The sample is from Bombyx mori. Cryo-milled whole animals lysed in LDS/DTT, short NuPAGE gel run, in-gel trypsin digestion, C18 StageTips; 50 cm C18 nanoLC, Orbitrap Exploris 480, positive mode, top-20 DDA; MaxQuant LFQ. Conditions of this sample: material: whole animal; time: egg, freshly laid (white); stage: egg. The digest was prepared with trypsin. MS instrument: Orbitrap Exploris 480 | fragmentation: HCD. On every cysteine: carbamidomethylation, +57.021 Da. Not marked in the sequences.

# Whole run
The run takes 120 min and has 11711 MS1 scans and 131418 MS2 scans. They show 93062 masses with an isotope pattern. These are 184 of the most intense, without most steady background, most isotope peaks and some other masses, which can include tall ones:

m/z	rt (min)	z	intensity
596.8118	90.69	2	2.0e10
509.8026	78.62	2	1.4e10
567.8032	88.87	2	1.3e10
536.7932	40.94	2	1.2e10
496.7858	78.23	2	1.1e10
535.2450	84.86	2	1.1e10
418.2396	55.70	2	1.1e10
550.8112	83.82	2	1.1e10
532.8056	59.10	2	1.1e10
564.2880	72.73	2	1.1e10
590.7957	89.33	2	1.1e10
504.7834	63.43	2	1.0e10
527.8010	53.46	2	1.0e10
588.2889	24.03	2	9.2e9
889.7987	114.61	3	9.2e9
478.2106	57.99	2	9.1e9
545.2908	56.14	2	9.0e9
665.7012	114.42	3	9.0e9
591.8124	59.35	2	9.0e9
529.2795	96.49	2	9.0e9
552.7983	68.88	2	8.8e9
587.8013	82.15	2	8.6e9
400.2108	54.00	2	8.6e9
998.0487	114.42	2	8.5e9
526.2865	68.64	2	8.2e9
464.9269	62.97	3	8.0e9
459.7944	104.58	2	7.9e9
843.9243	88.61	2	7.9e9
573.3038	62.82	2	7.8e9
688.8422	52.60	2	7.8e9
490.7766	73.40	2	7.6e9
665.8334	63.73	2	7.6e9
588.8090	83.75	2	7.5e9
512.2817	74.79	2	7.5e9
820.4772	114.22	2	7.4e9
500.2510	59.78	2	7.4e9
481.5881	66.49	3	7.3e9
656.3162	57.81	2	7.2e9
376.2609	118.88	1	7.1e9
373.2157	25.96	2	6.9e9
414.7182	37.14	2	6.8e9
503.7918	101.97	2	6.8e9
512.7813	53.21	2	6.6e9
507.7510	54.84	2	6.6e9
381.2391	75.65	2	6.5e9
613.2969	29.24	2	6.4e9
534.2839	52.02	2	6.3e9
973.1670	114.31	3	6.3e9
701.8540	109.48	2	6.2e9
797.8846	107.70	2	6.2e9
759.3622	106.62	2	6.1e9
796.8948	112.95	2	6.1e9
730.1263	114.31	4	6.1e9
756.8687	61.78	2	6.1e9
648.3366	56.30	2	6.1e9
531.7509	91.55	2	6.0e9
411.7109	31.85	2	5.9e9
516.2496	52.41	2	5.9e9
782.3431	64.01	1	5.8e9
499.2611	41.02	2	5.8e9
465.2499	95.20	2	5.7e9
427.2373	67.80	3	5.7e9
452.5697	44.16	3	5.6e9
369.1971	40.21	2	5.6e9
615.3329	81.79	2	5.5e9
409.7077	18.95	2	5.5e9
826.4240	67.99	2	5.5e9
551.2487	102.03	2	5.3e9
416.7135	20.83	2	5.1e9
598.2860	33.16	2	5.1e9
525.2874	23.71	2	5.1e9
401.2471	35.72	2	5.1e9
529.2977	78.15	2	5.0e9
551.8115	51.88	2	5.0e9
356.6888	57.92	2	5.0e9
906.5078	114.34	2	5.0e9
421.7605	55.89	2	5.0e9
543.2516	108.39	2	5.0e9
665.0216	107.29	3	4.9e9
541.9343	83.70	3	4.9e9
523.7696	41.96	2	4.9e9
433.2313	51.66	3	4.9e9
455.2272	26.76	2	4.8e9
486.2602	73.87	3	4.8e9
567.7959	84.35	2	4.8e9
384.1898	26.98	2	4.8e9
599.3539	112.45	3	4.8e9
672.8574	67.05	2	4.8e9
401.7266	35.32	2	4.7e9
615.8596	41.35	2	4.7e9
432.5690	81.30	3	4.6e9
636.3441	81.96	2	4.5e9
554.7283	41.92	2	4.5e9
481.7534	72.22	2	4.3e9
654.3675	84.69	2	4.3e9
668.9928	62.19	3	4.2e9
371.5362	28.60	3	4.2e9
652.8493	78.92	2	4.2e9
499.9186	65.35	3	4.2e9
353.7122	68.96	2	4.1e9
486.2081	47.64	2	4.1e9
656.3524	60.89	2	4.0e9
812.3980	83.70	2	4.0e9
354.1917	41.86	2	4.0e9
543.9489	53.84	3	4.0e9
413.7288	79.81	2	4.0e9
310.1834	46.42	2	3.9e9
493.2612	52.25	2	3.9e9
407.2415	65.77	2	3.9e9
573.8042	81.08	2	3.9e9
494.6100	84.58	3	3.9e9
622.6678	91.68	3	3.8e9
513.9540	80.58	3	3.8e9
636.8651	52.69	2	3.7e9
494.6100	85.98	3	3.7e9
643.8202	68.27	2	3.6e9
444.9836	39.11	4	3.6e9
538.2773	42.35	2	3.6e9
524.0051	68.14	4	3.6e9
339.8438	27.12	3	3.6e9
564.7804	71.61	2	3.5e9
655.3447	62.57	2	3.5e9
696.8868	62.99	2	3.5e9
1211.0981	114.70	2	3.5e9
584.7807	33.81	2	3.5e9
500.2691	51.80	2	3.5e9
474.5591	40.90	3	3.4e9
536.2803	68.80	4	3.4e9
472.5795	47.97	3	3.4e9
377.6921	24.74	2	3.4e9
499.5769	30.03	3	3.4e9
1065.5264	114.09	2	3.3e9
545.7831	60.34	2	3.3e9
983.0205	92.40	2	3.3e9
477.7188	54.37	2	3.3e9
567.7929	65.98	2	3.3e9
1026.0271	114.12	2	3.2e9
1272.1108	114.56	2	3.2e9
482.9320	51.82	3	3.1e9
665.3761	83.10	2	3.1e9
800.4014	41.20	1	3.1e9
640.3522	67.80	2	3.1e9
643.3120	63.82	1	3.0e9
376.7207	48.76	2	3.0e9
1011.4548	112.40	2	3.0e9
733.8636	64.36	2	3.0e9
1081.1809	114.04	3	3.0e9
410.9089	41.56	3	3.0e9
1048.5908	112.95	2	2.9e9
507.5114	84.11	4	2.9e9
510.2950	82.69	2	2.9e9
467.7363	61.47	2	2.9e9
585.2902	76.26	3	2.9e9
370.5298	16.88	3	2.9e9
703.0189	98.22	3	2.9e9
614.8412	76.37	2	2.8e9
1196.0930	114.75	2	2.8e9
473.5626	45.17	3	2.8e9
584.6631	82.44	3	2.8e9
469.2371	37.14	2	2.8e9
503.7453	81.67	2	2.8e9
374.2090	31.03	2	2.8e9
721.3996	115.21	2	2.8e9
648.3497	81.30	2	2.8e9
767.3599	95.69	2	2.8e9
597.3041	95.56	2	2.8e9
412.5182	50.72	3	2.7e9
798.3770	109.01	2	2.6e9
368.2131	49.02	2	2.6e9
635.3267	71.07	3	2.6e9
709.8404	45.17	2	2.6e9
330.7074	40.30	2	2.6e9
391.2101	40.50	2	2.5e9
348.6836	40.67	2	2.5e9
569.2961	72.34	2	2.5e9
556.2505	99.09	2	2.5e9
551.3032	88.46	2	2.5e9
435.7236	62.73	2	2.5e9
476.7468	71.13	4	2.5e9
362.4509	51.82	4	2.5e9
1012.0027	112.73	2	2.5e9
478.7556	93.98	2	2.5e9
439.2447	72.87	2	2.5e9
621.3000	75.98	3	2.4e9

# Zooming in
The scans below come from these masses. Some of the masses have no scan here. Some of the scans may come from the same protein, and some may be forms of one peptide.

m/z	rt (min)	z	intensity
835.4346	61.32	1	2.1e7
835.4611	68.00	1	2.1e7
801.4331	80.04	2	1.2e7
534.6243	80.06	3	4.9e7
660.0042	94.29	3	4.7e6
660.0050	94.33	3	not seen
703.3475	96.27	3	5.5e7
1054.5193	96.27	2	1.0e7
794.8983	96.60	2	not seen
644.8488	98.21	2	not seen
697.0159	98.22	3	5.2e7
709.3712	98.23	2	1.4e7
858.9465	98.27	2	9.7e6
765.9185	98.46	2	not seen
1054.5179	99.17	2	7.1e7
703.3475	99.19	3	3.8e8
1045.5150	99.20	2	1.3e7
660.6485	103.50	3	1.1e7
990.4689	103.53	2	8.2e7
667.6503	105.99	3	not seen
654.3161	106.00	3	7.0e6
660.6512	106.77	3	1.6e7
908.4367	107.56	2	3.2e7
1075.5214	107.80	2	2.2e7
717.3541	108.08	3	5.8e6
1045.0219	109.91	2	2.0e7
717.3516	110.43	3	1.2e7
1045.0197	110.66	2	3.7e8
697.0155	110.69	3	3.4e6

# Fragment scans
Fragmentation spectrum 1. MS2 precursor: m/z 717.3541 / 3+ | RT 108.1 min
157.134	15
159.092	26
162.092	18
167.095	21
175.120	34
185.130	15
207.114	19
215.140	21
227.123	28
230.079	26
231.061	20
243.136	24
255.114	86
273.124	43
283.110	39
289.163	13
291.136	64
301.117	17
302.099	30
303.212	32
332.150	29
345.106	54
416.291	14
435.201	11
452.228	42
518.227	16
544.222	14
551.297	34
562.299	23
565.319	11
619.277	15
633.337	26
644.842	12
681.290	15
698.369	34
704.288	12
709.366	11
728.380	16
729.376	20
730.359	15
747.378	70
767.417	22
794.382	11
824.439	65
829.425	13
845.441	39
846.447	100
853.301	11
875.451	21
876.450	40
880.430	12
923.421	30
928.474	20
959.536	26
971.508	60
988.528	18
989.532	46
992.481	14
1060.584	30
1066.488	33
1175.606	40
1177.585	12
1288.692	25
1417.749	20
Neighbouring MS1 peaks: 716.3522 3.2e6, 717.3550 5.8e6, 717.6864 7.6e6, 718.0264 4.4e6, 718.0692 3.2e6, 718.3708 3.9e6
Peptide call: [Carbamyl]-EFNDALELDTIVNASGDRK
How sure: 70%
Source protein: a variant or close relative of Low molecular mass lipoprotein PBMHP-12 (P09335), if the peptide is right
What each peak is:
y2	303.212
y5	562.299
y6	633.337
y7	747.378
y8	846.447
y9	959.536
y10	1060.584
y11	1175.606
y12	1288.692
y12++	644.842
y13	1417.749
y13++	709.366
y7-H2O	729.376
y7-NH3	730.359
y8-NH3	829.425
internal-NDA	301.117

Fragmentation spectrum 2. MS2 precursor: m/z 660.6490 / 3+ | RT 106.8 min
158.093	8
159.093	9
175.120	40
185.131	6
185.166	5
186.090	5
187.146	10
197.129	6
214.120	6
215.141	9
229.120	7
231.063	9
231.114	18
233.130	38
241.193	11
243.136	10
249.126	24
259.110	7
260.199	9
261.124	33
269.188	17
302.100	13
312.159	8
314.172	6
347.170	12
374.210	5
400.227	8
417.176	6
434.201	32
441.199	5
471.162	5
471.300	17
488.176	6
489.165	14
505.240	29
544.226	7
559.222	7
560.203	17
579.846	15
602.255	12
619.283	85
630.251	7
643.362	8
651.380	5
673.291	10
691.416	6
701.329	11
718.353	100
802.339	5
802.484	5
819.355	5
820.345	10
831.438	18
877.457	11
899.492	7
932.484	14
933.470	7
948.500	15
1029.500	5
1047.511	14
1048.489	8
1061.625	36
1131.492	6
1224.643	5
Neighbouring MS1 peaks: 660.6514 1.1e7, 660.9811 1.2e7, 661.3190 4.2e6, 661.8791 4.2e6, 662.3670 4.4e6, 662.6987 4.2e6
Peptide call: EFN[Deamidated]DALELDTIVNASGDR
How sure: 90%
Source protein: a variant or close relative of Low molecular mass lipoprotein PBMHP-12 (P09335)
What each peak is:
y1	175.120
y3	347.170
y4	434.201
y5	505.240
y6	619.283
y7	718.353
y8	831.438
y9	932.484
y10	1047.511
b7	820.345
y1-NH3	158.093
y4-NH3	417.176
y6-NH3	602.255
y7-NH3	701.329
y10-H2O	1029.500
b2-H2O	259.110
b4-H2O	489.165
b5-H2O	560.203
b6-H2O	673.291
b10-H2O	1131.492
a2	249.126
internal-AL	185.131
internal-NA	186.090
internal-TI-CO	187.146
internal-TI-H2O	197.129
internal-VN	214.120
internal-TI	215.141
internal-LD	229.120
internal-N[Deamidated]D	231.063
internal-LE	243.136
internal-N[Deamidated]DA	302.100
internal-ALE	314.172

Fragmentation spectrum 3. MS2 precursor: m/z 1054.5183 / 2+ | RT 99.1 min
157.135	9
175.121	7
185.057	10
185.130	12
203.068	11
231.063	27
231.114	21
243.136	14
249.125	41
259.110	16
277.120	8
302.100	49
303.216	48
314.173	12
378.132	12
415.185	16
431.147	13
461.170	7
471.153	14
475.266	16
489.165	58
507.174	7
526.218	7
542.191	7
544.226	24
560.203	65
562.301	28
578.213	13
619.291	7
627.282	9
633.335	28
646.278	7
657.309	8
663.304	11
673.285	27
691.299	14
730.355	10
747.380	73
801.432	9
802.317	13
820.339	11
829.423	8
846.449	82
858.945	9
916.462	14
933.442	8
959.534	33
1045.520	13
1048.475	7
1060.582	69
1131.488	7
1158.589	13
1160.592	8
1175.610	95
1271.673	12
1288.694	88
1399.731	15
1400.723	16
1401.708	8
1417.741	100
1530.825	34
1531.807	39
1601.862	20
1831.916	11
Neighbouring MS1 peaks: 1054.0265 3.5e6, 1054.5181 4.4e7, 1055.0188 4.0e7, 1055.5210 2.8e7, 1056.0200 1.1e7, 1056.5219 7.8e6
Compared with scan 2, the neutral mass is about 128.10 Da heavier. Shared peaks include scan 2's b7. Shifted by that mass: that scan's y1 to 303.216 (y2 here), y3 to 475.266 (y4 here), y4 to 562.301 (y5 here), y5 to 633.335 (y6 here), y6 to 747.380 (y7 here).
Peptide call: EFN[Deamidated]DALELDTIVNASGDRK
How sure: 99%
Source protein: a variant or close relative of Low molecular mass lipoprotein PBMHP-12 (P09335)
What each peak is:
y2	303.216
y4	475.266
y5	562.301
y6	633.335
y7	747.380
y8	846.449
y9	959.534
y10	1060.582
y11	1175.610
y12	1288.694
y13	1417.741
y14	1530.825
y15	1601.862
y15++	801.432
y16++	858.945
y17	1831.916
y17++	916.462
b2	277.120
b4	507.174
b5	578.213
b6	691.299
b7	820.339
y7-NH3	730.355
y8-NH3	829.423
y11-NH3	1158.589
y12-NH3	1271.673
y13-H2O	1399.731
y13-NH3	1400.723
b2-H2O	259.110
b4-H2O	489.165
b5-H2O	560.203
b6-H2O	673.285
b10-H2O	1131.488
a2	249.125
a6	663.304
prec-H2O++	1045.520
internal-AL-CO	157.135
internal-AL	185.130
internal-N[Deamidated]D-CO	203.068
internal-N[Deamidated]D	231.063
internal-LE	243.136
internal-N[Deamidated]DA	302.100
internal-ALE	314.173
internal-FN[Deamidated]D	378.132
internal-N[Deamidated]DAL	415.185

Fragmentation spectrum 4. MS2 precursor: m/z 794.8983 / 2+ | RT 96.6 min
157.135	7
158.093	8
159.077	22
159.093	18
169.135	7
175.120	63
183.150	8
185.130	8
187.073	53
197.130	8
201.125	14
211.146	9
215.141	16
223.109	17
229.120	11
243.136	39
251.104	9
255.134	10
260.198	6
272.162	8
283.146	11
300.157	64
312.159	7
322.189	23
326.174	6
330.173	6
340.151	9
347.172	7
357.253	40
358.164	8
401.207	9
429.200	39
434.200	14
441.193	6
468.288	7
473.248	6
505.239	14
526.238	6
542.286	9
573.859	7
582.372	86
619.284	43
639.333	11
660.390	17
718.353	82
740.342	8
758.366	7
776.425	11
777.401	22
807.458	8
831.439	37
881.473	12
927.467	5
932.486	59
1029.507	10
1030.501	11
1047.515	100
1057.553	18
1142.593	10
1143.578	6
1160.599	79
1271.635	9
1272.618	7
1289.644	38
Against scan 2, the neutral mass is about 391.14 Da lighter. Shared peaks include scan 2's y3, y4, y5, y6, y7, y8, y9 and y10. Moved by the same mass: scan 2's b7 to 429.200 (b4 here).
Peptide call: DALELDTIVNASGDR
How sure: 99%
Source protein: a variant or close relative of Low molecular mass lipoprotein PBMHP-12 (P09335)
What each peak is:
y1	175.120
y3	347.172
y4	434.200
y5	505.239
y6	619.284
y7	718.353
y8	831.439
y9	932.486
y10	1047.515
y11	1160.599
y12	1289.644
b2	187.073
b3	300.157
b4	429.200
b5	542.286
b7	758.366
y1-NH3	158.093
y10-H2O	1029.507
y11-H2O	1142.593
y11-NH3	1143.578
y12-H2O	1271.635
y12-NH3	1272.618
a2	159.077
a3	272.162
a4	401.207
internal-AL-CO	157.135
internal-AL	185.130
internal-TI-H2O	197.130
internal-LD-CO	201.125
internal-TI	215.141
internal-LD	229.120
internal-LE	243.136
internal-ELD-H2O	340.151
internal-ELD	358.164
y10-H2O 13C	1030.501

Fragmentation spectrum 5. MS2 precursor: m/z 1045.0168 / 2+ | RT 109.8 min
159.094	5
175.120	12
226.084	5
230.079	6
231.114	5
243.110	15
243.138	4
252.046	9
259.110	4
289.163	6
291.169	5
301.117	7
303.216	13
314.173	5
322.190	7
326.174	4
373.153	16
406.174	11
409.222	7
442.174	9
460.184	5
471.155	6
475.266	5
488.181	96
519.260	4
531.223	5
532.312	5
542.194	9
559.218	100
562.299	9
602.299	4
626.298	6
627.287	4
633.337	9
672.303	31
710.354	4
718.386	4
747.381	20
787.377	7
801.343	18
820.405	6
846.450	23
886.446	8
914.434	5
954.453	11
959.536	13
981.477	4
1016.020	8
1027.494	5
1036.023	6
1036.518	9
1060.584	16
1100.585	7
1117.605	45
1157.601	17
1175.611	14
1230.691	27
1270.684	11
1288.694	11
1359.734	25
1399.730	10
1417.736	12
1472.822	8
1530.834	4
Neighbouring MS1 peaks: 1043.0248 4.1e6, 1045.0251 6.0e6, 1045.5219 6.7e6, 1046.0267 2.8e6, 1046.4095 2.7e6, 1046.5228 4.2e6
Compared with scan 3, this peptide measures about 19.00 Da lighter. The peaks in common include that scan's y7, y8, y9, y10, y11, y12, y13 and y14. Shifted by that mass: scan 3's b4 to 488.181, b5 to 559.218, b6 to 672.303, b7 to 801.343.
Peptide call: [Glu->pyro-Glu]-EFNDALELDTIVNASGDRK
How sure: 75%
Source protein: a variant or close relative of Low molecular mass lipoprotein PBMHP-12 (P09335), if the peptide is right
What each peak is:
y2	303.216
y4	475.266
y5	562.299
y6	633.337
y7	747.381
y8	846.450
y9	959.536
y10	1060.584
y11	1175.611
y12	1288.694
y13	1417.736
y14	1530.834
b2	259.110
b3	373.153
b4	488.181
b5	559.218
b6	672.303
b7	801.343
b8	914.434
y11-H2O	1157.601
y12-H2O	1270.684
y13-H2O	1399.730
b4-NH3	471.155
b5-NH3	542.194
a2	231.114
a4	460.184
a5	531.223
prec-H2O++	1036.023
prec-NH3++	1036.518
internal-ND	230.079
internal-LE	243.138
internal-NDA	301.117
internal-ALE	314.173

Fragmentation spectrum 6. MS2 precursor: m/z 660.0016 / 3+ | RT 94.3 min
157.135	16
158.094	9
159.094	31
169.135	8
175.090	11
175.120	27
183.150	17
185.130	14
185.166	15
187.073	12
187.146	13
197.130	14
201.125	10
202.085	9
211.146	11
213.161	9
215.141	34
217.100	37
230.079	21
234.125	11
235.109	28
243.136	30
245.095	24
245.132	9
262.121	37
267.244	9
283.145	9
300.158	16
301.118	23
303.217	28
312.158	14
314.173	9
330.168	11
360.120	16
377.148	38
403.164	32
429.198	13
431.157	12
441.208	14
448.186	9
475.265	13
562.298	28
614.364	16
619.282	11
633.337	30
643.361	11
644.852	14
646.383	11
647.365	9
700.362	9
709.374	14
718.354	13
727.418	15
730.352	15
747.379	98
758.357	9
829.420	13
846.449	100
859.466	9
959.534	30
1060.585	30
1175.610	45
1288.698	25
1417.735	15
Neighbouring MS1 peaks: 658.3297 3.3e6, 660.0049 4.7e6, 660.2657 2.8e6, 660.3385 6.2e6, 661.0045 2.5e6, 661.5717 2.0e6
Relative to scan 3, the neutral mass is about 130.04 Da lighter. Recurring here: scan 3's y6, y7, y8, y9, y10, y11, y12 and y13.
Peptide call: FNDALELDTIVNASGDRK
How sure: 99%
Source protein: a variant or close relative of Low molecular mass lipoprotein PBMHP-12 (P09335)
What each peak is:
y2	303.217
y4	475.265
y5	562.298
y6	633.337
y7	747.379
y8	846.449
y9	959.534
y10	1060.585
y11	1175.610
y12	1288.698
y12++	644.852
y13	1417.735
y13++	709.374
b2	262.121
b3	377.148
b4	448.186
y7-NH3	730.352
y8-NH3	829.420
y13-H2O++	700.362
b2-NH3	245.095
b3-NH3	360.120
b4-NH3	431.157
a2	234.125
internal-AL-CO	157.135
internal-AL	185.130
internal-IV-CO	185.166
internal-DA	187.073
internal-TI-CO	187.146
internal-TI-H2O	197.130
internal-ND-CO	202.085
internal-IV	213.161
internal-TI	215.141
internal-ND	230.079
internal-LE	243.136
internal-DAL	300.158
internal-NDA	301.118
internal-LDT-H2O	312.158
internal-ALE	314.173
internal-LDT	330.168

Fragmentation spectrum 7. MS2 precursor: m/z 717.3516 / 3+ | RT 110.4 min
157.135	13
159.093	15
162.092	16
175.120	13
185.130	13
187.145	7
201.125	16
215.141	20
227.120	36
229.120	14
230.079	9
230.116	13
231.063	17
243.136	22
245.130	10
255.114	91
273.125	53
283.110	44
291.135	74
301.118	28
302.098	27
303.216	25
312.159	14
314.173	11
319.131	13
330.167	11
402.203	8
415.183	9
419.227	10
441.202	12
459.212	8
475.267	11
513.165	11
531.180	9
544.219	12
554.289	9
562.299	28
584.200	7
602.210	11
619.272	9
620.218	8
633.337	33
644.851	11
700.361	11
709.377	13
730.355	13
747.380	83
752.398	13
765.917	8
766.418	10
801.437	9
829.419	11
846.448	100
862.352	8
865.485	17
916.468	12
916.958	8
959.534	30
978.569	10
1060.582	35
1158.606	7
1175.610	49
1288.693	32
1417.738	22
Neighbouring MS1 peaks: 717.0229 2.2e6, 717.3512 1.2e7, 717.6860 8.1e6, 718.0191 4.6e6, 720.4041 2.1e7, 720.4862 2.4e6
Relative to scan 3, the neutral mass is about 42.01 Da heavier. Shared peaks include scan 3's y7, y8, y9, y10, y11, y12, y13 and y15++.
Peptide call: [Carbamyl]-EFNDALELDTIVNASGDRK
How sure: 70%
Source protein: a variant or close relative of Low molecular mass lipoprotein PBMHP-12 (P09335), if the peptide is right
What each peak is:
y2	303.216
y4	475.267
y5	562.299
y6	633.337
y7	747.380
y8	846.448
y9	959.534
y10	1060.582
y11	1175.610
y12	1288.693
y12++	644.851
y13	1417.738
y13++	709.377
y14++	765.917
y15++	801.437
y7-NH3	730.355
y8-NH3	829.419
y13-H2O++	700.361
internal-AL-CO	157.135
internal-AL	185.130
internal-TI-CO	187.145
internal-LD-CO	201.125
internal-TI	215.141
internal-LD	229.120
internal-ND	230.079
internal-LE	243.136
internal-NDA	301.118
internal-LDT-H2O	312.159
internal-ALE	314.173
internal-LDT	330.167
internal-ELDT	459.212
y14++ 13C	766.418

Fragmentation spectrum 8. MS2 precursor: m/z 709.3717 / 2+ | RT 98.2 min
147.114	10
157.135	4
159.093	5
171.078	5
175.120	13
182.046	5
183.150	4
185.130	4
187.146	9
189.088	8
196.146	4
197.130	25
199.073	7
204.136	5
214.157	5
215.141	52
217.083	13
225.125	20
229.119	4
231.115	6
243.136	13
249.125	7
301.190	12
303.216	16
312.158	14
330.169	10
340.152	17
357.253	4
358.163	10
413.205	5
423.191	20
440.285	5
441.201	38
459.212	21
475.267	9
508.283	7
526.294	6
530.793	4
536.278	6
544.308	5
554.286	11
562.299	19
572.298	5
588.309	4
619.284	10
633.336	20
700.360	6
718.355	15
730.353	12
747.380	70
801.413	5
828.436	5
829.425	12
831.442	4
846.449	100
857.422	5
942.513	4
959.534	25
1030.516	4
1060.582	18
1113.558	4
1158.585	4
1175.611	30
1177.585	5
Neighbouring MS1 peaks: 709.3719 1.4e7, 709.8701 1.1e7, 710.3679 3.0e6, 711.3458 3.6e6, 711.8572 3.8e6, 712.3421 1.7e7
Relative to scan 6, this peptide measures about 560.25 Da lighter. The peaks in common include scan 6's y4, y5, y6, y7, y8, y9, y10 and y11.
Peptide call: ELDTIVNASGDRK
How sure: 99%
Source protein: a variant or close relative of Low molecular mass lipoprotein PBMHP-12 (P09335)
What each peak is:
y1	147.114
y2	303.216
y4	475.267
y5	562.299
y6	633.336
y7	747.380
y8	846.449
y9	959.534
y10	1060.582
y10++	530.793
y11	1175.611
y11++	588.309
b2	243.136
b3	358.163
b4	459.212
b5	572.298
y7-NH3	730.353
y8-H2O	828.436
y8-NH3	829.425
y9-NH3	942.513
y11-NH3	1158.585
b2-H2O	225.125
b3-H2O	340.152
b4-H2O	441.201
b5-H2O	554.286
a2	215.141
a3	330.169
internal-DT-CO	189.088
internal-DT-H2O	199.073
internal-DT	217.083
internal-LD	229.119

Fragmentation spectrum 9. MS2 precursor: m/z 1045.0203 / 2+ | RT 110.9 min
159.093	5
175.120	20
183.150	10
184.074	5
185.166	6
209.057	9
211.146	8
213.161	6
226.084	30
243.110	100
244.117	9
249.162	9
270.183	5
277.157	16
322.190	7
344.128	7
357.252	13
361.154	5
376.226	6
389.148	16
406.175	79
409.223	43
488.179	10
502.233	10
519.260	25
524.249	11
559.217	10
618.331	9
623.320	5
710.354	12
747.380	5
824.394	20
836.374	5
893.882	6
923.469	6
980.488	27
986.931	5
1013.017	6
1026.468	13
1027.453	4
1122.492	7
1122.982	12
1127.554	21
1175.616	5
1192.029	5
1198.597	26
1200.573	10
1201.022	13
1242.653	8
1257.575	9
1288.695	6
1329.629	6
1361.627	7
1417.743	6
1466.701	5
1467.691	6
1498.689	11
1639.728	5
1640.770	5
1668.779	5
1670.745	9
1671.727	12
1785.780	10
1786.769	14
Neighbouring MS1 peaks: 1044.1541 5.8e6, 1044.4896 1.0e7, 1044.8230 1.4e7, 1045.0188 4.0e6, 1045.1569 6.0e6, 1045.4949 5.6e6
Peptide call: [Glu->pyro-Glu]-EFNDALELDTIVNASGDRK
How sure: 30%
Source protein: a variant or close relative of Low molecular mass lipoprotein PBMHP-12 (P09335), if the peptide is right
What each peak is:
y7	747.380
y11	1175.616
y12	1288.695
y13	1417.743
b4	488.179
b5	559.217
y18-H2O++	980.488

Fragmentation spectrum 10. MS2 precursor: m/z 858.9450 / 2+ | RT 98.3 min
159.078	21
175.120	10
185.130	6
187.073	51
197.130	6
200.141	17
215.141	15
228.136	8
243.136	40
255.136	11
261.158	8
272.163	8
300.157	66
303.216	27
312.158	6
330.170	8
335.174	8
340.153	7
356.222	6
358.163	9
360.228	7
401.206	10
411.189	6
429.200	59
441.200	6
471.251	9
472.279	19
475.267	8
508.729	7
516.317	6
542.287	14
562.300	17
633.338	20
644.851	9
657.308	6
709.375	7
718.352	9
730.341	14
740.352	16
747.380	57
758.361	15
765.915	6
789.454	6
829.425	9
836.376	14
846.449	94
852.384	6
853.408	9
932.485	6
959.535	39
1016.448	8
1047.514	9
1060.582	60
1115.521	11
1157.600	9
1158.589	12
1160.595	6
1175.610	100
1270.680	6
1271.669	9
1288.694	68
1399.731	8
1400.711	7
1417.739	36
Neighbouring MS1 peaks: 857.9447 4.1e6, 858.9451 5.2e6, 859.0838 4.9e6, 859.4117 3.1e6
Compared with scan 4, this peptide measures about 128.09 Da heavier. Shared peaks include scan 4's b2, b3, b4, b5 and b7. Shifted by that mass: scan 4's y1 to 303.216 (y2 here), y3 to 475.267 (y4 here), y4 to 562.300 (y5 here), y5 to 633.338 (y6 here), y6 to 747.380 (y7 here).
Peptide call: DALELDTIVNASGDRK
How sure: 99%
Source protein: a variant or close relative of Low molecular mass lipoprotein PBMHP-12 (P09335)
What each peak is:
y2	303.216
y4	475.267
y5	562.300
y6	633.338
y7	747.380
y8	846.449
y9	959.535
y10	1060.582
y11	1175.610
y12	1288.694
y12++	644.851
y13	1417.739
y13++	709.375
y14++	765.915
b2	187.073
b3	300.157
b4	429.200
b5	542.287
b6	657.308
b7	758.361
y8-NH3	829.425
y11-H2O	1157.600
y11-NH3	1158.589
y12-H2O	1270.680
y12-NH3	1271.669
y13-H2O	1399.731
y13-NH3	1400.711
b4-H2O	411.189
b7-H2O	740.352
a2	159.078
a3	272.163
a4	401.206
internal-AL	185.130
internal-TI-H2O	197.130
internal-TI	215.141
internal-LE	243.136
internal-LDT-H2O	312.158
internal-LDT	330.170
internal-ELD-H2O	340.153
internal-LEL	356.222
internal-ELD	358.163
internal-LELD	471.251

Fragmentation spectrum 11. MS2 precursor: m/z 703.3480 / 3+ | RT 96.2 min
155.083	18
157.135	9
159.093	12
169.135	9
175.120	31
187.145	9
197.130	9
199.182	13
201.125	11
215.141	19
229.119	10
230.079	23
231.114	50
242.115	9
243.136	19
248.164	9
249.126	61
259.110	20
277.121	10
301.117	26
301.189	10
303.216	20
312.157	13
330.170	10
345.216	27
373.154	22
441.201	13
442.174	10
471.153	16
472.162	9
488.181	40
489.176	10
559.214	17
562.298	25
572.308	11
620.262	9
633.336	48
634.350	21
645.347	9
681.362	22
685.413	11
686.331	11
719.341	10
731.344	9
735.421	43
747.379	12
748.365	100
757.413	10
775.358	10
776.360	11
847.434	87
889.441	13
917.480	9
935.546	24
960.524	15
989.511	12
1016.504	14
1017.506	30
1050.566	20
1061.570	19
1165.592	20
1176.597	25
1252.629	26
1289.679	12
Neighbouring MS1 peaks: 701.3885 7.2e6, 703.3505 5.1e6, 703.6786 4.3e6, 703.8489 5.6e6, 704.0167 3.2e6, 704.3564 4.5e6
The same neutral mass as scan 3, in a different charge state, but 3 min earlier. A modification may sit on another residue here, which would move the fragments between the two sites. Shared peaks include scan 3's b2, y2, y5 and y6.
Peptide call: EFNDALELDTIVN[Deamidated]ASGDRK
How sure: 99%
Source protein: a variant or close relative of Low molecular mass lipoprotein PBMHP-12 (P09335)
What each peak is:
y2	303.216
y5	562.298
y6	633.336
y7	748.365
y8	847.434
y9	960.524
y10	1061.570
y11	1176.597
y12	1289.679
y12++	645.347
b2	277.121
y7-NH3	731.344
b2-H2O	259.110
b3-H2O	373.154
b4-H2O	488.181
b5-H2O	559.214
a2	249.126
internal-TI-CO	187.145
internal-TI-H2O	197.130
internal-LD-CO	201.125
internal-TI	215.141
internal-LD	229.119
internal-ND	230.079
internal-LE	243.136
internal-NDA	301.117
internal-LDT-H2O	312.157
internal-LDT	330.170

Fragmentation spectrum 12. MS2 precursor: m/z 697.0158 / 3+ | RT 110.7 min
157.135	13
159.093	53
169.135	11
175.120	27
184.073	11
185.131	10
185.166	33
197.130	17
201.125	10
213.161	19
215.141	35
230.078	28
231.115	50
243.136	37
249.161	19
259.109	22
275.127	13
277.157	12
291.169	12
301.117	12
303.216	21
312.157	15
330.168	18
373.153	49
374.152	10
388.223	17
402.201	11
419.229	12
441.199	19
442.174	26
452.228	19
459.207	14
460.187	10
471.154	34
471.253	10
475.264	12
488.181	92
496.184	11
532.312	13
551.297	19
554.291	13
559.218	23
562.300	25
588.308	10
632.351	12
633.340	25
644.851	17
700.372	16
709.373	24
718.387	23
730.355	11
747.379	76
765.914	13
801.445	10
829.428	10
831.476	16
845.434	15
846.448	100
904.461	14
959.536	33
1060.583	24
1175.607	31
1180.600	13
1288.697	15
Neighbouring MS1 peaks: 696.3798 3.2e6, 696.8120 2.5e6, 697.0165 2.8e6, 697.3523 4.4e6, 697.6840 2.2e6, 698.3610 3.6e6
Relative to scan 3, this peptide measures about 19.00 Da lighter. Shared peaks include scan 3's y5, y6, y7, y8, y9, y10, y11 and y12. Shifted by that mass: that scan's b4 to 488.181, b5 to 559.218.
Peptide call: [Glu->pyro-Glu]-EFNDALELDTIVNASGDRK
How sure: 75%
Source protein: a variant or close relative of Low molecular mass lipoprotein PBMHP-12 (P09335), if the peptide is right
What each peak is:
y2	303.216
y4	475.264
y5	562.300
y6	633.340
y7	747.379
y8	846.448
y9	959.536
y10	1060.583
y11	1175.607
y11++	588.308
y12	1288.697
y12++	644.851
y13++	709.373
y14++	765.914
b2	259.109
b3	373.153
b4	488.181
b5	559.218
y7-NH3	730.355
y8-NH3	829.428
y13-H2O++	700.372
b4-NH3	471.154
a2	231.115
a4	460.187
internal-AL-CO	157.135
internal-AL	185.131
internal-IV-CO	185.166
internal-TI-H2O	197.130
internal-IV	213.161
internal-TI	215.141
internal-ND	230.078
internal-LE	243.136
internal-NDA	301.117
internal-LDT-H2O	312.157
internal-LDT	330.168

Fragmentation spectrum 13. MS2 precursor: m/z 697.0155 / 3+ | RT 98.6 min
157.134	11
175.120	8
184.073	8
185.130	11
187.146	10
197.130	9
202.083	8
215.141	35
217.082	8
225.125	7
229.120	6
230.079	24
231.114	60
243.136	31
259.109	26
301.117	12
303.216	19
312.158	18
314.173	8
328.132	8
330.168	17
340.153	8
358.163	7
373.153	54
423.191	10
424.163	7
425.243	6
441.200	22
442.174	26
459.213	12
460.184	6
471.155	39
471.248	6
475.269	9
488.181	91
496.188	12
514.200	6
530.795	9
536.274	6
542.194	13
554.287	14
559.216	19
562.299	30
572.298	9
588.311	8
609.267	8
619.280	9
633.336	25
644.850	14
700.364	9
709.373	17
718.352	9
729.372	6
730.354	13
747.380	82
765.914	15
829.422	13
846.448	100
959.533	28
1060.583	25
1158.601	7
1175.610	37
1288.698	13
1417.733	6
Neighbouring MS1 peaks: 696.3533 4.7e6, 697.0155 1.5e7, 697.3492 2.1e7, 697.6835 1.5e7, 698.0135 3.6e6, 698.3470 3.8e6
Relative to scan 3, this peptide measures about 19.00 Da lighter. Shared peaks include scan 3's y6, y7, y8, y9, y10, y11, y12 and y13. Moved by the same mass: scan 3's b4 to 488.181, b5 to 559.216.
Peptide call: [Glu->pyro-Glu]-EFNDALELDTIVNASGDRK
How sure: 75%
Source protein: a variant or close relative of Low molecular mass lipoprotein PBMHP-12 (P09335), if the peptide is right
What each peak is:
y2	303.216
y4	475.269
y5	562.299
y6	633.336
y7	747.380
y8	846.448
y9	959.533
y10	1060.583
y10++	530.795
y11	1175.610
y11++	588.311
y12	1288.698
y12++	644.850
y13	1417.733
y13++	709.373
y14++	765.914
b2	259.109
b3	373.153
b4	488.181
b5	559.216
y7-H2O	729.372
y7-NH3	730.354
y8-NH3	829.422
y13-H2O++	700.364
b4-NH3	471.155
b5-NH3	542.194
a2	231.114
a4	460.184
internal-AL-CO	157.134
internal-AL	185.130
internal-TI-CO	187.146
internal-TI-H2O	197.130
internal-ND-CO	202.083
internal-TI	215.141
internal-DT	217.082
internal-LE-H2O	225.125
internal-LD	229.120
internal-ND	230.079
internal-LE	243.136
internal-NDA	301.117
internal-LDT-H2O	312.158
internal-ALE	314.173
internal-LDT	330.168
internal-ELD-H2O	340.153
internal-ELD	358.163
internal-ELDT	459.213
internal-LELD	471.248

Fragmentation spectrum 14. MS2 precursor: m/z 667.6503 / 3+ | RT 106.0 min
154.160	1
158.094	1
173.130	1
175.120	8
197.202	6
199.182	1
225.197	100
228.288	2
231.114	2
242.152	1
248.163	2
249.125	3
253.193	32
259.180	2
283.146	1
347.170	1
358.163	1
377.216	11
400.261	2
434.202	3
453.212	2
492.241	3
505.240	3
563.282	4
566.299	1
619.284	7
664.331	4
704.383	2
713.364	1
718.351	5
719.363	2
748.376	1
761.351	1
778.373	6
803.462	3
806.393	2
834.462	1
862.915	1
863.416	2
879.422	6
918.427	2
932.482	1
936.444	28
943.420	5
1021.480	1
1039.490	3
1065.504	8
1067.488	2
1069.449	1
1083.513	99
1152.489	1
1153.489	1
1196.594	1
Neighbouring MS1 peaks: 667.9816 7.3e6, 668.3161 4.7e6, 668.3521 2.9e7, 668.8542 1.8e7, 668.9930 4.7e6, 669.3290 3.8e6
Relative to scan 2, this peptide measures about 21.00 Da heavier. Recurring here: that scan's y1, y3, y4, y5, y6, y7 and y9.
Peptide call: EFNDALELDTIVNASGDR with a sodium ion in place of a proton (+21.982 Da); the site is not settled
How sure: 90%
Source protein: a variant or close relative of Low molecular mass lipoprotein PBMHP-12 (P09335)
What each peak is:
y1	175.120
y3	347.170
y4	434.202
y5	505.240
y6	619.284
y7	718.351
y9	932.482
y14++	748.376
y16++	862.915
y17++	936.444
b9	1069.449
y1-NH3	158.094
b10-H2O	1152.489
b10-NH3	1153.489
a2	249.125
y16++ 13C	863.416

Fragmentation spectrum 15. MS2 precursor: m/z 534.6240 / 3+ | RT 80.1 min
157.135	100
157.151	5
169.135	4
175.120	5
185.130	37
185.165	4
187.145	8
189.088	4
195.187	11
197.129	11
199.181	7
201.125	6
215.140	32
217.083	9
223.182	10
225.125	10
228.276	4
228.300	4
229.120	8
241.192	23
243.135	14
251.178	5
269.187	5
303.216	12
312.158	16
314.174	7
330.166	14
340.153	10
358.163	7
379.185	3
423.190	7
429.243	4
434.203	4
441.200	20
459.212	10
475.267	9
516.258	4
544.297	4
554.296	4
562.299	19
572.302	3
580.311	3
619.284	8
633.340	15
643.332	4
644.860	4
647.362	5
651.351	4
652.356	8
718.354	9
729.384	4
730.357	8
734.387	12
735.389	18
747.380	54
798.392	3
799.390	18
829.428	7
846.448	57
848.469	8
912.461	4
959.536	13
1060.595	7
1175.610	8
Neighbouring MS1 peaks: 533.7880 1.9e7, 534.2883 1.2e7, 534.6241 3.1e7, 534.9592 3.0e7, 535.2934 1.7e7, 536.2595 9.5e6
Compared with scan 10, this peptide measures about 115.03 Da lighter. Recurring here: scan 10's y2, y4, y5, y6, y7, y8, y9 and y11. Shifted by that mass: that scan's b3 to 185.130 (b2 here), b4 to 314.174 (b3 here), b7 to 643.332 (b6 here).
Peptide call: ALELDTIVNASGDRK
How sure: 99%
Source protein: a variant or close relative of Low molecular mass lipoprotein PBMHP-12 (P09335)
What each peak is:
y2	303.216
y4	475.267
y5	562.299
y6	633.340
y7	747.380
y8	846.448
y9	959.536
y11	1175.610
b2	185.130
b3	314.174
b6	643.332
y7-NH3	730.357
y8-NH3	829.428
a2	157.135
internal-TI-CO	187.145
internal-DT-CO	189.088
internal-TI-H2O	197.129
internal-LD-CO	201.125
internal-TI	215.140
internal-DT	217.083
internal-LE-H2O	225.125
internal-LD	229.120
internal-LE	243.135
internal-LDT-H2O	312.158
internal-LDT	330.166
internal-ELD-H2O	340.153
internal-ELD	358.163
internal-ELDT	459.212

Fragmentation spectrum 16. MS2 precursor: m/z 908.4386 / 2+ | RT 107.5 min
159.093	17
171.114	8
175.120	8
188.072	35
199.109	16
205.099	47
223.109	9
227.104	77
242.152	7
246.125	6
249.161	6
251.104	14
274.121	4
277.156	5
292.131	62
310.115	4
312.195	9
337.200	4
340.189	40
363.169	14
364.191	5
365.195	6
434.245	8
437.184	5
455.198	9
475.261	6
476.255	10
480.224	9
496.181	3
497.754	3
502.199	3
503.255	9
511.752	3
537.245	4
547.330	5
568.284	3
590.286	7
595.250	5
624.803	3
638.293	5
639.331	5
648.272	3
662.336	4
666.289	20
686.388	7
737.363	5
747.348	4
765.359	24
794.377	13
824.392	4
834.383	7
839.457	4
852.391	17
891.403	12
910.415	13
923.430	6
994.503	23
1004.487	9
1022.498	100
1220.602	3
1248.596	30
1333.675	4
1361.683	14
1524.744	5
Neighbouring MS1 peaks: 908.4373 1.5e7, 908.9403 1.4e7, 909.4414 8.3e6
Peptide call: AVGHDGEVSGLPEIYSW
How sure: 99%
Source protein: a variant or close relative of Low molecular mass lipoprotein PBMHP-12 (P09335)
What each peak is:
y1	205.099
y2	292.131
y3	455.198
y4	568.284
y6	794.377
b2	171.114
b4	365.195
b5	480.224
b6	537.245
b7	666.289
b8	765.359
b9	852.391
b11	1022.498
b11++	511.752
b13	1248.596
b13++	624.803
b14	1361.683
b15	1524.744
y2-H2O	274.121
y3-H2O	437.184
b7-H2O	648.272
b8-H2O	747.348
b9-H2O	834.383
b10-H2O	891.403
b11-H2O	1004.487
a4	337.200
a7	638.293
a8	737.363
a9	824.392
a11	994.503
a13	1220.602
internal-PE-CO	199.109
internal-YS-CO	223.109
internal-PE	227.104
internal-IY-CO	249.161
internal-YS	251.104
internal-IY	277.156
internal-GHD	310.115
internal-LPE	340.189
internal-IYS	364.191
internal-PEIY	503.255
internal-PEIYS	590.286
immonium W	159.093

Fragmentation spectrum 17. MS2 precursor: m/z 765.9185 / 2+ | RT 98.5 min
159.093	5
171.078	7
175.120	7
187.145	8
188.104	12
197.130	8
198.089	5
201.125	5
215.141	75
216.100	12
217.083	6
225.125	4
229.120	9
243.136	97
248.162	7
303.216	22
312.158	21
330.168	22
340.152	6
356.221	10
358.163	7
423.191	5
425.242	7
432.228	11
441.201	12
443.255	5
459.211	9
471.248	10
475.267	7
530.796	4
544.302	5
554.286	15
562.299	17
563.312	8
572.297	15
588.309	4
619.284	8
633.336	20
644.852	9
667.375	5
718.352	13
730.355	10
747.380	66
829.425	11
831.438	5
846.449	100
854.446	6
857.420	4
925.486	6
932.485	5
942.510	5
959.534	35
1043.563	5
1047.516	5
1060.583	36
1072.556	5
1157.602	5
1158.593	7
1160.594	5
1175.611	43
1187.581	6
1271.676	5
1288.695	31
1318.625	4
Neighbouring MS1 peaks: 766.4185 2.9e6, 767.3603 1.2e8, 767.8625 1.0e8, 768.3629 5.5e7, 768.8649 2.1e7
Compared with scan 15, the neutral mass is about 71.03 Da lighter. Recurring here: that scan's y2, y4, y5, y6, y7, y8, y9 and y11. Moved by the same mass: scan 15's b6 to 572.297 (b5 here).
Peptide call: LELDTIVNASGDRK
How sure: 90%
Source protein: a variant or close relative of Low molecular mass lipoprotein PBMHP-12 (P09335)
What each peak is:
y2	303.216
y4	475.267
y5	562.299
y6	633.336
y7	747.380
y8	846.449
y9	959.534
y10	1060.583
y10++	530.796
y11	1175.611
y11++	588.309
y12	1288.695
y12++	644.852
b2	243.136
b3	356.221
b4	471.248
b5	572.297
y7-NH3	730.355
y8-NH3	829.425
y9-NH3	942.510
y10-NH3	1043.563
y11-H2O	1157.602
y11-NH3	1158.593
y12-NH3	1271.676
b2-H2O	225.125
b5-H2O	554.286
b6-H2O	667.375
a2	215.141
a4	443.255
a5	544.302
internal-ASG-H2O	198.089
internal-LD-CO	201.125
internal-ASG	216.100
internal-DT	217.083
internal-LD	229.120
internal-LDT-H2O	312.158
internal-LDT	330.168
internal-ELD-H2O	340.152
internal-ELD	358.163
internal-ELDT	459.211

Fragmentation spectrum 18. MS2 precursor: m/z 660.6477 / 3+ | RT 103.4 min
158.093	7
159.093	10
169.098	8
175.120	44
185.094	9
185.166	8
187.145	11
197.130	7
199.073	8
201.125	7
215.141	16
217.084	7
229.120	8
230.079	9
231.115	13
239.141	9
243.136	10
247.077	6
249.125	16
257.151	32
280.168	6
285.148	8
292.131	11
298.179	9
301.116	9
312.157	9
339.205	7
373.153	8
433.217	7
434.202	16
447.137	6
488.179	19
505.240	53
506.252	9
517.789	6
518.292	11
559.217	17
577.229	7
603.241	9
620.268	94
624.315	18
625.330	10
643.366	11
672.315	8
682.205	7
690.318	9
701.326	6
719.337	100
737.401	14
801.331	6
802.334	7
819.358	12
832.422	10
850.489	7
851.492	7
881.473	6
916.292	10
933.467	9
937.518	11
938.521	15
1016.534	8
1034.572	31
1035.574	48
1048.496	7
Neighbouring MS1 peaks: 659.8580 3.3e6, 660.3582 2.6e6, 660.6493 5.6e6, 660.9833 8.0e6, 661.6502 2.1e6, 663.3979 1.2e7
The same precursor as scan 2, but 3 min earlier. A modification may sit on another residue here, which would move the fragments between the two sites. Recurring here: that scan's y1, y4 and y5.
Peptide call: EFNDALELDTIVN[Deamidated]ASGDR
How sure: 99%
Source protein: a variant or close relative of Low molecular mass lipoprotein PBMHP-12 (P09335)
What each peak is:
y1	175.120
y4	434.202
y5	505.240
y6	620.268
y7	719.337
y8	832.422
y9	933.467
y10	1048.496
b5	577.229
b6	690.318
b7	819.358
y1-NH3	158.093
y6-NH3	603.241
y7-H2O	701.326
b3-H2O	373.153
b4-H2O	488.179
b5-H2O	559.217
b7-NH3	802.334
a2	249.125
internal-TI-CO	187.145
internal-TI-H2O	197.130
internal-DT-H2O	199.073
internal-LD-CO	201.125
internal-TI	215.141
internal-DT	217.084
internal-LD	229.120
internal-ND	230.079
internal-LE	243.136
internal-NDA	301.116

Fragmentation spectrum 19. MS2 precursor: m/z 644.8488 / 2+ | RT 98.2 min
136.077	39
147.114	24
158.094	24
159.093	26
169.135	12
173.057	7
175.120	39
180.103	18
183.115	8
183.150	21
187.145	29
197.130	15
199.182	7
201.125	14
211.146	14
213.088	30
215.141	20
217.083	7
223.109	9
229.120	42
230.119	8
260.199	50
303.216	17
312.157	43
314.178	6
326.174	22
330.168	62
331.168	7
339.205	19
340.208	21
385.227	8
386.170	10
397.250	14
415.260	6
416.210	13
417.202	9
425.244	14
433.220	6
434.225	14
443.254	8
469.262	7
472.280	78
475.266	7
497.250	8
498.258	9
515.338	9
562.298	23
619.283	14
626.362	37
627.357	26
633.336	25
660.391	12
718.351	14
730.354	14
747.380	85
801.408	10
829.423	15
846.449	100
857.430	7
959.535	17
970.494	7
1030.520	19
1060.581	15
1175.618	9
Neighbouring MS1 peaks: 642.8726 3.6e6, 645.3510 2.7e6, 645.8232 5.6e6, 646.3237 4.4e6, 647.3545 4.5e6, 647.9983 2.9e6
Against scan 8, this peptide measures about 129.05 Da lighter. Recurring here: scan 8's y4, y5, y6, y7, y8, y9, y10 and y11. Shifted by that mass: that scan's b3 to 229.120 (b2 here), b4 to 330.168 (b3 here), b5 to 443.254 (b4 here).
Peptide call: LDTIVNASGDRK
How sure: 99%
Source protein: a variant or close relative of Low molecular mass lipoprotein PBMHP-12 (P09335)
What each peak is:
y1	147.114
y2	303.216
y4	475.266
y5	562.298
y6	633.336
y7	747.380
y8	846.449
y9	959.535
y10	1060.581
y11	1175.618
b2	229.120
b3	330.168
b4	443.254
y7-NH3	730.354
y8-NH3	829.423
b3-H2O	312.157
b4-H2O	425.244
a2	201.125
a4	415.260
internal-GD	173.057
internal-TI-CO	187.145
internal-TI-H2O	197.130
internal-TI	215.141
internal-DT	217.083

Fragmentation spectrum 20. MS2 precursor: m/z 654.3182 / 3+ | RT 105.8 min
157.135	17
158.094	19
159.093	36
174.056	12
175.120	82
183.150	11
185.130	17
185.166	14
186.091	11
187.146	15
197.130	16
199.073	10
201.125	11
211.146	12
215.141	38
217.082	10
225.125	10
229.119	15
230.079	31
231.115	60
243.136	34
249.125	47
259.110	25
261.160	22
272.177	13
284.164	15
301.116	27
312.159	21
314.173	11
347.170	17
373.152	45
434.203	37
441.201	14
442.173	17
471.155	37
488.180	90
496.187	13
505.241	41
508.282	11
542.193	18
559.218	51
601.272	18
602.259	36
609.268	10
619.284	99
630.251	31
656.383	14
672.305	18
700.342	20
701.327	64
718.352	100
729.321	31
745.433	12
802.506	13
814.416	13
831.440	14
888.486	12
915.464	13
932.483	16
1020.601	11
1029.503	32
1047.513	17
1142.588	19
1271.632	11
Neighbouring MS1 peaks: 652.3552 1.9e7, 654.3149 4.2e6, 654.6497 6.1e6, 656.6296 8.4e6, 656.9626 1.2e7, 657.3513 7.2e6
Compared with scan 18, this peptide measures about 18.99 Da lighter. Shared peaks include that scan's y1, y4 and y5.
Peptide call: [Glu->pyro-Glu]-EFNDALELDTIVNASGDR
How sure: 75%
Source protein: a variant or close relative of Low molecular mass lipoprotein PBMHP-12 (P09335), if the peptide is right
What each peak is:
y1	175.120
y3	347.170
y4	434.203
y5	505.241
y6	619.284
y7	718.352
y8	831.440
y9	932.483
y10	1047.513
b2	259.110
b3	373.152
b4	488.180
b5	559.218
b6	672.305
y1-NH3	158.094
y6-H2O	601.272
y6-NH3	602.259
y7-H2O	700.342
y7-NH3	701.327
y8-NH3	814.416
y9-NH3	915.464
y10-H2O	1029.503
y11-H2O	1142.588
y12-H2O	1271.632
b4-NH3	471.155
b5-NH3	542.193
a2	231.115
internal-AL-CO	157.135
internal-AL	185.130
internal-NA	186.091
internal-TI-CO	187.146
internal-TI-H2O	197.130
internal-DT-H2O	199.073
internal-LD-CO	201.125
internal-TI	215.141
internal-DT	217.082
internal-LE-H2O	225.125
internal-LD	229.119
internal-ND	230.079
internal-LE	243.136
internal-NDA	301.116
internal-ALE	314.173

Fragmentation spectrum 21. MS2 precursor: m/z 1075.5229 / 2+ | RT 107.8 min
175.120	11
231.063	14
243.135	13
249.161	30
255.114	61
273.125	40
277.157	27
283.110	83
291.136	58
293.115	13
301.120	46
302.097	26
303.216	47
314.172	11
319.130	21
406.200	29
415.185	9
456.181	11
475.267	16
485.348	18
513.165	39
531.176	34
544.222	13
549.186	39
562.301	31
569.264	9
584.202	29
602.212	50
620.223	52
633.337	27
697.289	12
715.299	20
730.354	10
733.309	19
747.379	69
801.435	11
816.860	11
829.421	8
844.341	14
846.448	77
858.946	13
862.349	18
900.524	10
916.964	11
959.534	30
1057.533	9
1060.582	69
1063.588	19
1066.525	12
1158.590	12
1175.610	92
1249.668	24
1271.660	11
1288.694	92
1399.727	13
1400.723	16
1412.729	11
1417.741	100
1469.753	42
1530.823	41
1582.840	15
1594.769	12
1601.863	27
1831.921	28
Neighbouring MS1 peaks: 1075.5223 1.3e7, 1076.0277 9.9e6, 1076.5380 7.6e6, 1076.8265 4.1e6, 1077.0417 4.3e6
Peptide call: no peptide assigned

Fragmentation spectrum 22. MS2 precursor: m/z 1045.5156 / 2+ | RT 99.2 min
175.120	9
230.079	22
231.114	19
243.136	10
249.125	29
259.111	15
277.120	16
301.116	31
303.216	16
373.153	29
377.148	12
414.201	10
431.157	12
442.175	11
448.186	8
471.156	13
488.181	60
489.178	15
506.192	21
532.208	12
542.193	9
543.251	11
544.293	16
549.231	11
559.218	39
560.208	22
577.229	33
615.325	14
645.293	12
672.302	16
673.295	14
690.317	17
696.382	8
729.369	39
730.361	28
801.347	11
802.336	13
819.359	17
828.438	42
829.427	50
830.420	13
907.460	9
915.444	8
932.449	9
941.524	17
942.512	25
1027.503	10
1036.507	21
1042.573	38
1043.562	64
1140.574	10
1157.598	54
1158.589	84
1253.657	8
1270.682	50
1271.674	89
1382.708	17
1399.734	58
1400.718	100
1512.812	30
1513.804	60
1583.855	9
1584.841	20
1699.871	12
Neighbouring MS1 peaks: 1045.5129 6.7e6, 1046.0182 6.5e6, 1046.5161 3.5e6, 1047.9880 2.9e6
Compared with scan 3, this peptide measures about 18.01 Da lighter. Shared peaks include scan 3's b2 and y2. Shifted by that mass, divided by the ion's charge: that scan's y17++ to 907.460.
Peptide call: EFNDALELDTIVN[Ammonia-loss]ASGDRK
How sure: 70%
Source protein: a variant or close relative of Low molecular mass lipoprotein PBMHP-12 (P09335), if the peptide is right
What each peak is:
y2	303.216
y7	730.361
y8	829.427
y9	942.512
y10	1043.562
y11	1158.589
y12	1271.674
y13	1400.718
y14	1513.804
y15	1584.841
y16	1699.871
y17++	907.460
b2	277.120
b4	506.192
b5	577.229
b6	690.317
b7	819.359
b8	932.449
y5-H2O	544.293
y6-H2O	615.325
y11-H2O	1140.574
y12-H2O	1253.657
y13-H2O	1382.708
b2-H2O	259.111
b3-H2O	373.153
b4-H2O	488.181
b5-H2O	559.218
b5-NH3	560.208
b6-H2O	672.302
b6-NH3	673.295
b7-H2O	801.347
b7-NH3	802.336
a2	249.125
prec-H2O++	1036.507
internal-ND	230.079
internal-LE	243.136
internal-NDA	301.116
internal-FND	377.148
internal-NDAL	414.201
internal-FNDA	448.186

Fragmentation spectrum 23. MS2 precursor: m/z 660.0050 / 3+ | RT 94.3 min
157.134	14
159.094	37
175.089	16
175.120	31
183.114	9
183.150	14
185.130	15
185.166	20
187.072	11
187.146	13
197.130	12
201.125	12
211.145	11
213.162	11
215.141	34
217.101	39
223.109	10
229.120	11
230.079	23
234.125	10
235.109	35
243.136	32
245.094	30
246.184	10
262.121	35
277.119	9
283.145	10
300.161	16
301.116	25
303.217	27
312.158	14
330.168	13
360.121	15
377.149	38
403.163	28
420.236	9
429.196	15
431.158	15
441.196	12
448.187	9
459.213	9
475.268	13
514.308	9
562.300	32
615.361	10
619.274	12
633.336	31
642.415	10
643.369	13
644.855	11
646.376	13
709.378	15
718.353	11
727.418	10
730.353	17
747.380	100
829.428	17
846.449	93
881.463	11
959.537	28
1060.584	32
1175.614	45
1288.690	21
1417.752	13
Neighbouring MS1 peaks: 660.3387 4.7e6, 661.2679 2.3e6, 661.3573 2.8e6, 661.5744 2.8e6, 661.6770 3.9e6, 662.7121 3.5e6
Same precursor as scan 6 and at about the same time. The peaks in common include scan 6's y8, y9, y10, y11, y12, y12++, y13 and y13++.
Peptide call: FNDALELDTIVNASGDRK
How sure: 99%
Source protein: a variant or close relative of Low molecular mass lipoprotein PBMHP-12 (P09335)
What each peak is:
y2	303.217
y4	475.268
y5	562.300
y6	633.336
y7	747.380
y8	846.449
y9	959.537
y10	1060.584
y11	1175.614
y12	1288.690
y12++	644.855
y13	1417.752
y13++	709.378
b2	262.121
b3	377.149
b4	448.187
y7-NH3	730.353
y8-NH3	829.428
b2-NH3	245.094
b3-NH3	360.121
b4-NH3	431.158
a2	234.125
internal-AL-CO	157.134
internal-AL	185.130
internal-IV-CO	185.166
internal-DA	187.072
internal-TI-CO	187.146
internal-TI-H2O	197.130
internal-LD-CO	201.125
internal-IV	213.162
internal-TI	215.141
internal-LD	229.120
internal-ND	230.079
internal-LE	243.136
internal-DAL	300.161
internal-NDA	301.116
internal-LDT-H2O	312.158
internal-LDT	330.168
internal-ELDT	459.213

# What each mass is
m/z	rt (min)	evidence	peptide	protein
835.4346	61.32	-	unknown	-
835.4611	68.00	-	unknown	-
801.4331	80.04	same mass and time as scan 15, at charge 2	ALELDTIVNASGDRK	a variant or close relative of Low molecular mass lipoprotein PBMHP-12 (P09335)
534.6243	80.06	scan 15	ALELDTIVNASGDRK	a variant or close relative of Low molecular mass lipoprotein PBMHP-12 (P09335)
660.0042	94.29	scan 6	FNDALELDTIVNASGDRK	a variant or close relative of Low molecular mass lipoprotein PBMHP-12 (P09335)
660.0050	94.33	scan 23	FNDALELDTIVNASGDRK	a variant or close relative of Low molecular mass lipoprotein PBMHP-12 (P09335)
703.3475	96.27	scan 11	EFNDALELDTIVN[Deamidated]ASGDRK	a variant or close relative of Low molecular mass lipoprotein PBMHP-12 (P09335)
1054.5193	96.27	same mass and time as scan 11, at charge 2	EFNDALELDTIVN[Deamidated]ASGDRK	a variant or close relative of Low molecular mass lipoprotein PBMHP-12 (P09335)
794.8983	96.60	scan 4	DALELDTIVNASGDR	a variant or close relative of Low molecular mass lipoprotein PBMHP-12 (P09335)
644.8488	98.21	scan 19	LDTIVNASGDRK	a variant or close relative of Low molecular mass lipoprotein PBMHP-12 (P09335)
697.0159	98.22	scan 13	[Glu->pyro-Glu]-EFNDALELDTIVNASGDRK (uncertain)	a variant or close relative of Low molecular mass lipoprotein PBMHP-12 (P09335), if the peptide is right
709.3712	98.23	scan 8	ELDTIVNASGDRK	a variant or close relative of Low molecular mass lipoprotein PBMHP-12 (P09335)
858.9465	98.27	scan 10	DALELDTIVNASGDRK	a variant or close relative of Low molecular mass lipoprotein PBMHP-12 (P09335)
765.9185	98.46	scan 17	LELDTIVNASGDRK	a variant or close relative of Low molecular mass lipoprotein PBMHP-12 (P09335)
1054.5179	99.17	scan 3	EFN[Deamidated]DALELDTIVNASGDRK	a variant or close relative of Low molecular mass lipoprotein PBMHP-12 (P09335)
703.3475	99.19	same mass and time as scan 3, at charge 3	EFN[Deamidated]DALELDTIVNASGDRK	a variant or close relative of Low molecular mass lipoprotein PBMHP-12 (P09335)
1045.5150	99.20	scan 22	EFNDALELDTIVN[Ammonia-loss]ASGDRK (uncertain)	a variant or close relative of Low molecular mass lipoprotein PBMHP-12 (P09335), if the peptide is right
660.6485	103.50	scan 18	EFNDALELDTIVN[Deamidated]ASGDR	a variant or close relative of Low molecular mass lipoprotein PBMHP-12 (P09335)
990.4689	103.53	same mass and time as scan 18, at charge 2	EFNDALELDTIVN[Deamidated]ASGDR	a variant or close relative of Low molecular mass lipoprotein PBMHP-12 (P09335)
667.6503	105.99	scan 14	EFNDALELDTIVNASGDR with a sodium ion in place of a proton (+21.982 Da) (unlocalised)	a variant or close relative of Low molecular mass lipoprotein PBMHP-12 (P09335)
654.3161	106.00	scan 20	[Glu->pyro-Glu]-EFNDALELDTIVNASGDR (uncertain)	a variant or close relative of Low molecular mass lipoprotein PBMHP-12 (P09335), if the peptide is right
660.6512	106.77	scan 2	EFN[Deamidated]DALELDTIVNASGDR	a variant or close relative of Low molecular mass lipoprotein PBMHP-12 (P09335)
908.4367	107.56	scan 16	AVGHDGEVSGLPEIYSW	a variant or close relative of Low molecular mass lipoprotein PBMHP-12 (P09335)
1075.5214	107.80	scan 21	unknown	-
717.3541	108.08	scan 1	[Carbamyl]-EFNDALELDTIVNASGDRK (uncertain)	a variant or close relative of Low molecular mass lipoprotein PBMHP-12 (P09335), if the peptide is right
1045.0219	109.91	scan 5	[Glu->pyro-Glu]-EFNDALELDTIVNASGDRK (uncertain)	a variant or close relative of Low molecular mass lipoprotein PBMHP-12 (P09335), if the peptide is right
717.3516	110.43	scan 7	[Carbamyl]-EFNDALELDTIVNASGDRK (uncertain)	a variant or close relative of Low molecular mass lipoprotein PBMHP-12 (P09335), if the peptide is right
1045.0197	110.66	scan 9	[Glu->pyro-Glu]-EFNDALELDTIVNASGDRK (only a guess)	a variant or close relative of Low molecular mass lipoprotein PBMHP-12 (P09335), if the peptide is right
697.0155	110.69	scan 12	[Glu->pyro-Glu]-EFNDALELDTIVNASGDRK (uncertain)	a variant or close relative of Low molecular mass lipoprotein PBMHP-12 (P09335), if the peptide is right

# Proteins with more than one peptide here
- Scans 2, 3, 4, 6, 8, 10, 11, 14, 15, 16, 17, 18, 19 and 23: 10 peptides of Low molecular mass lipoprotein PBMHP-12 (P09335) or of its close relatives. Scans 1, 5, 7, 9, 12, 13, 20 and 22 may belong here too.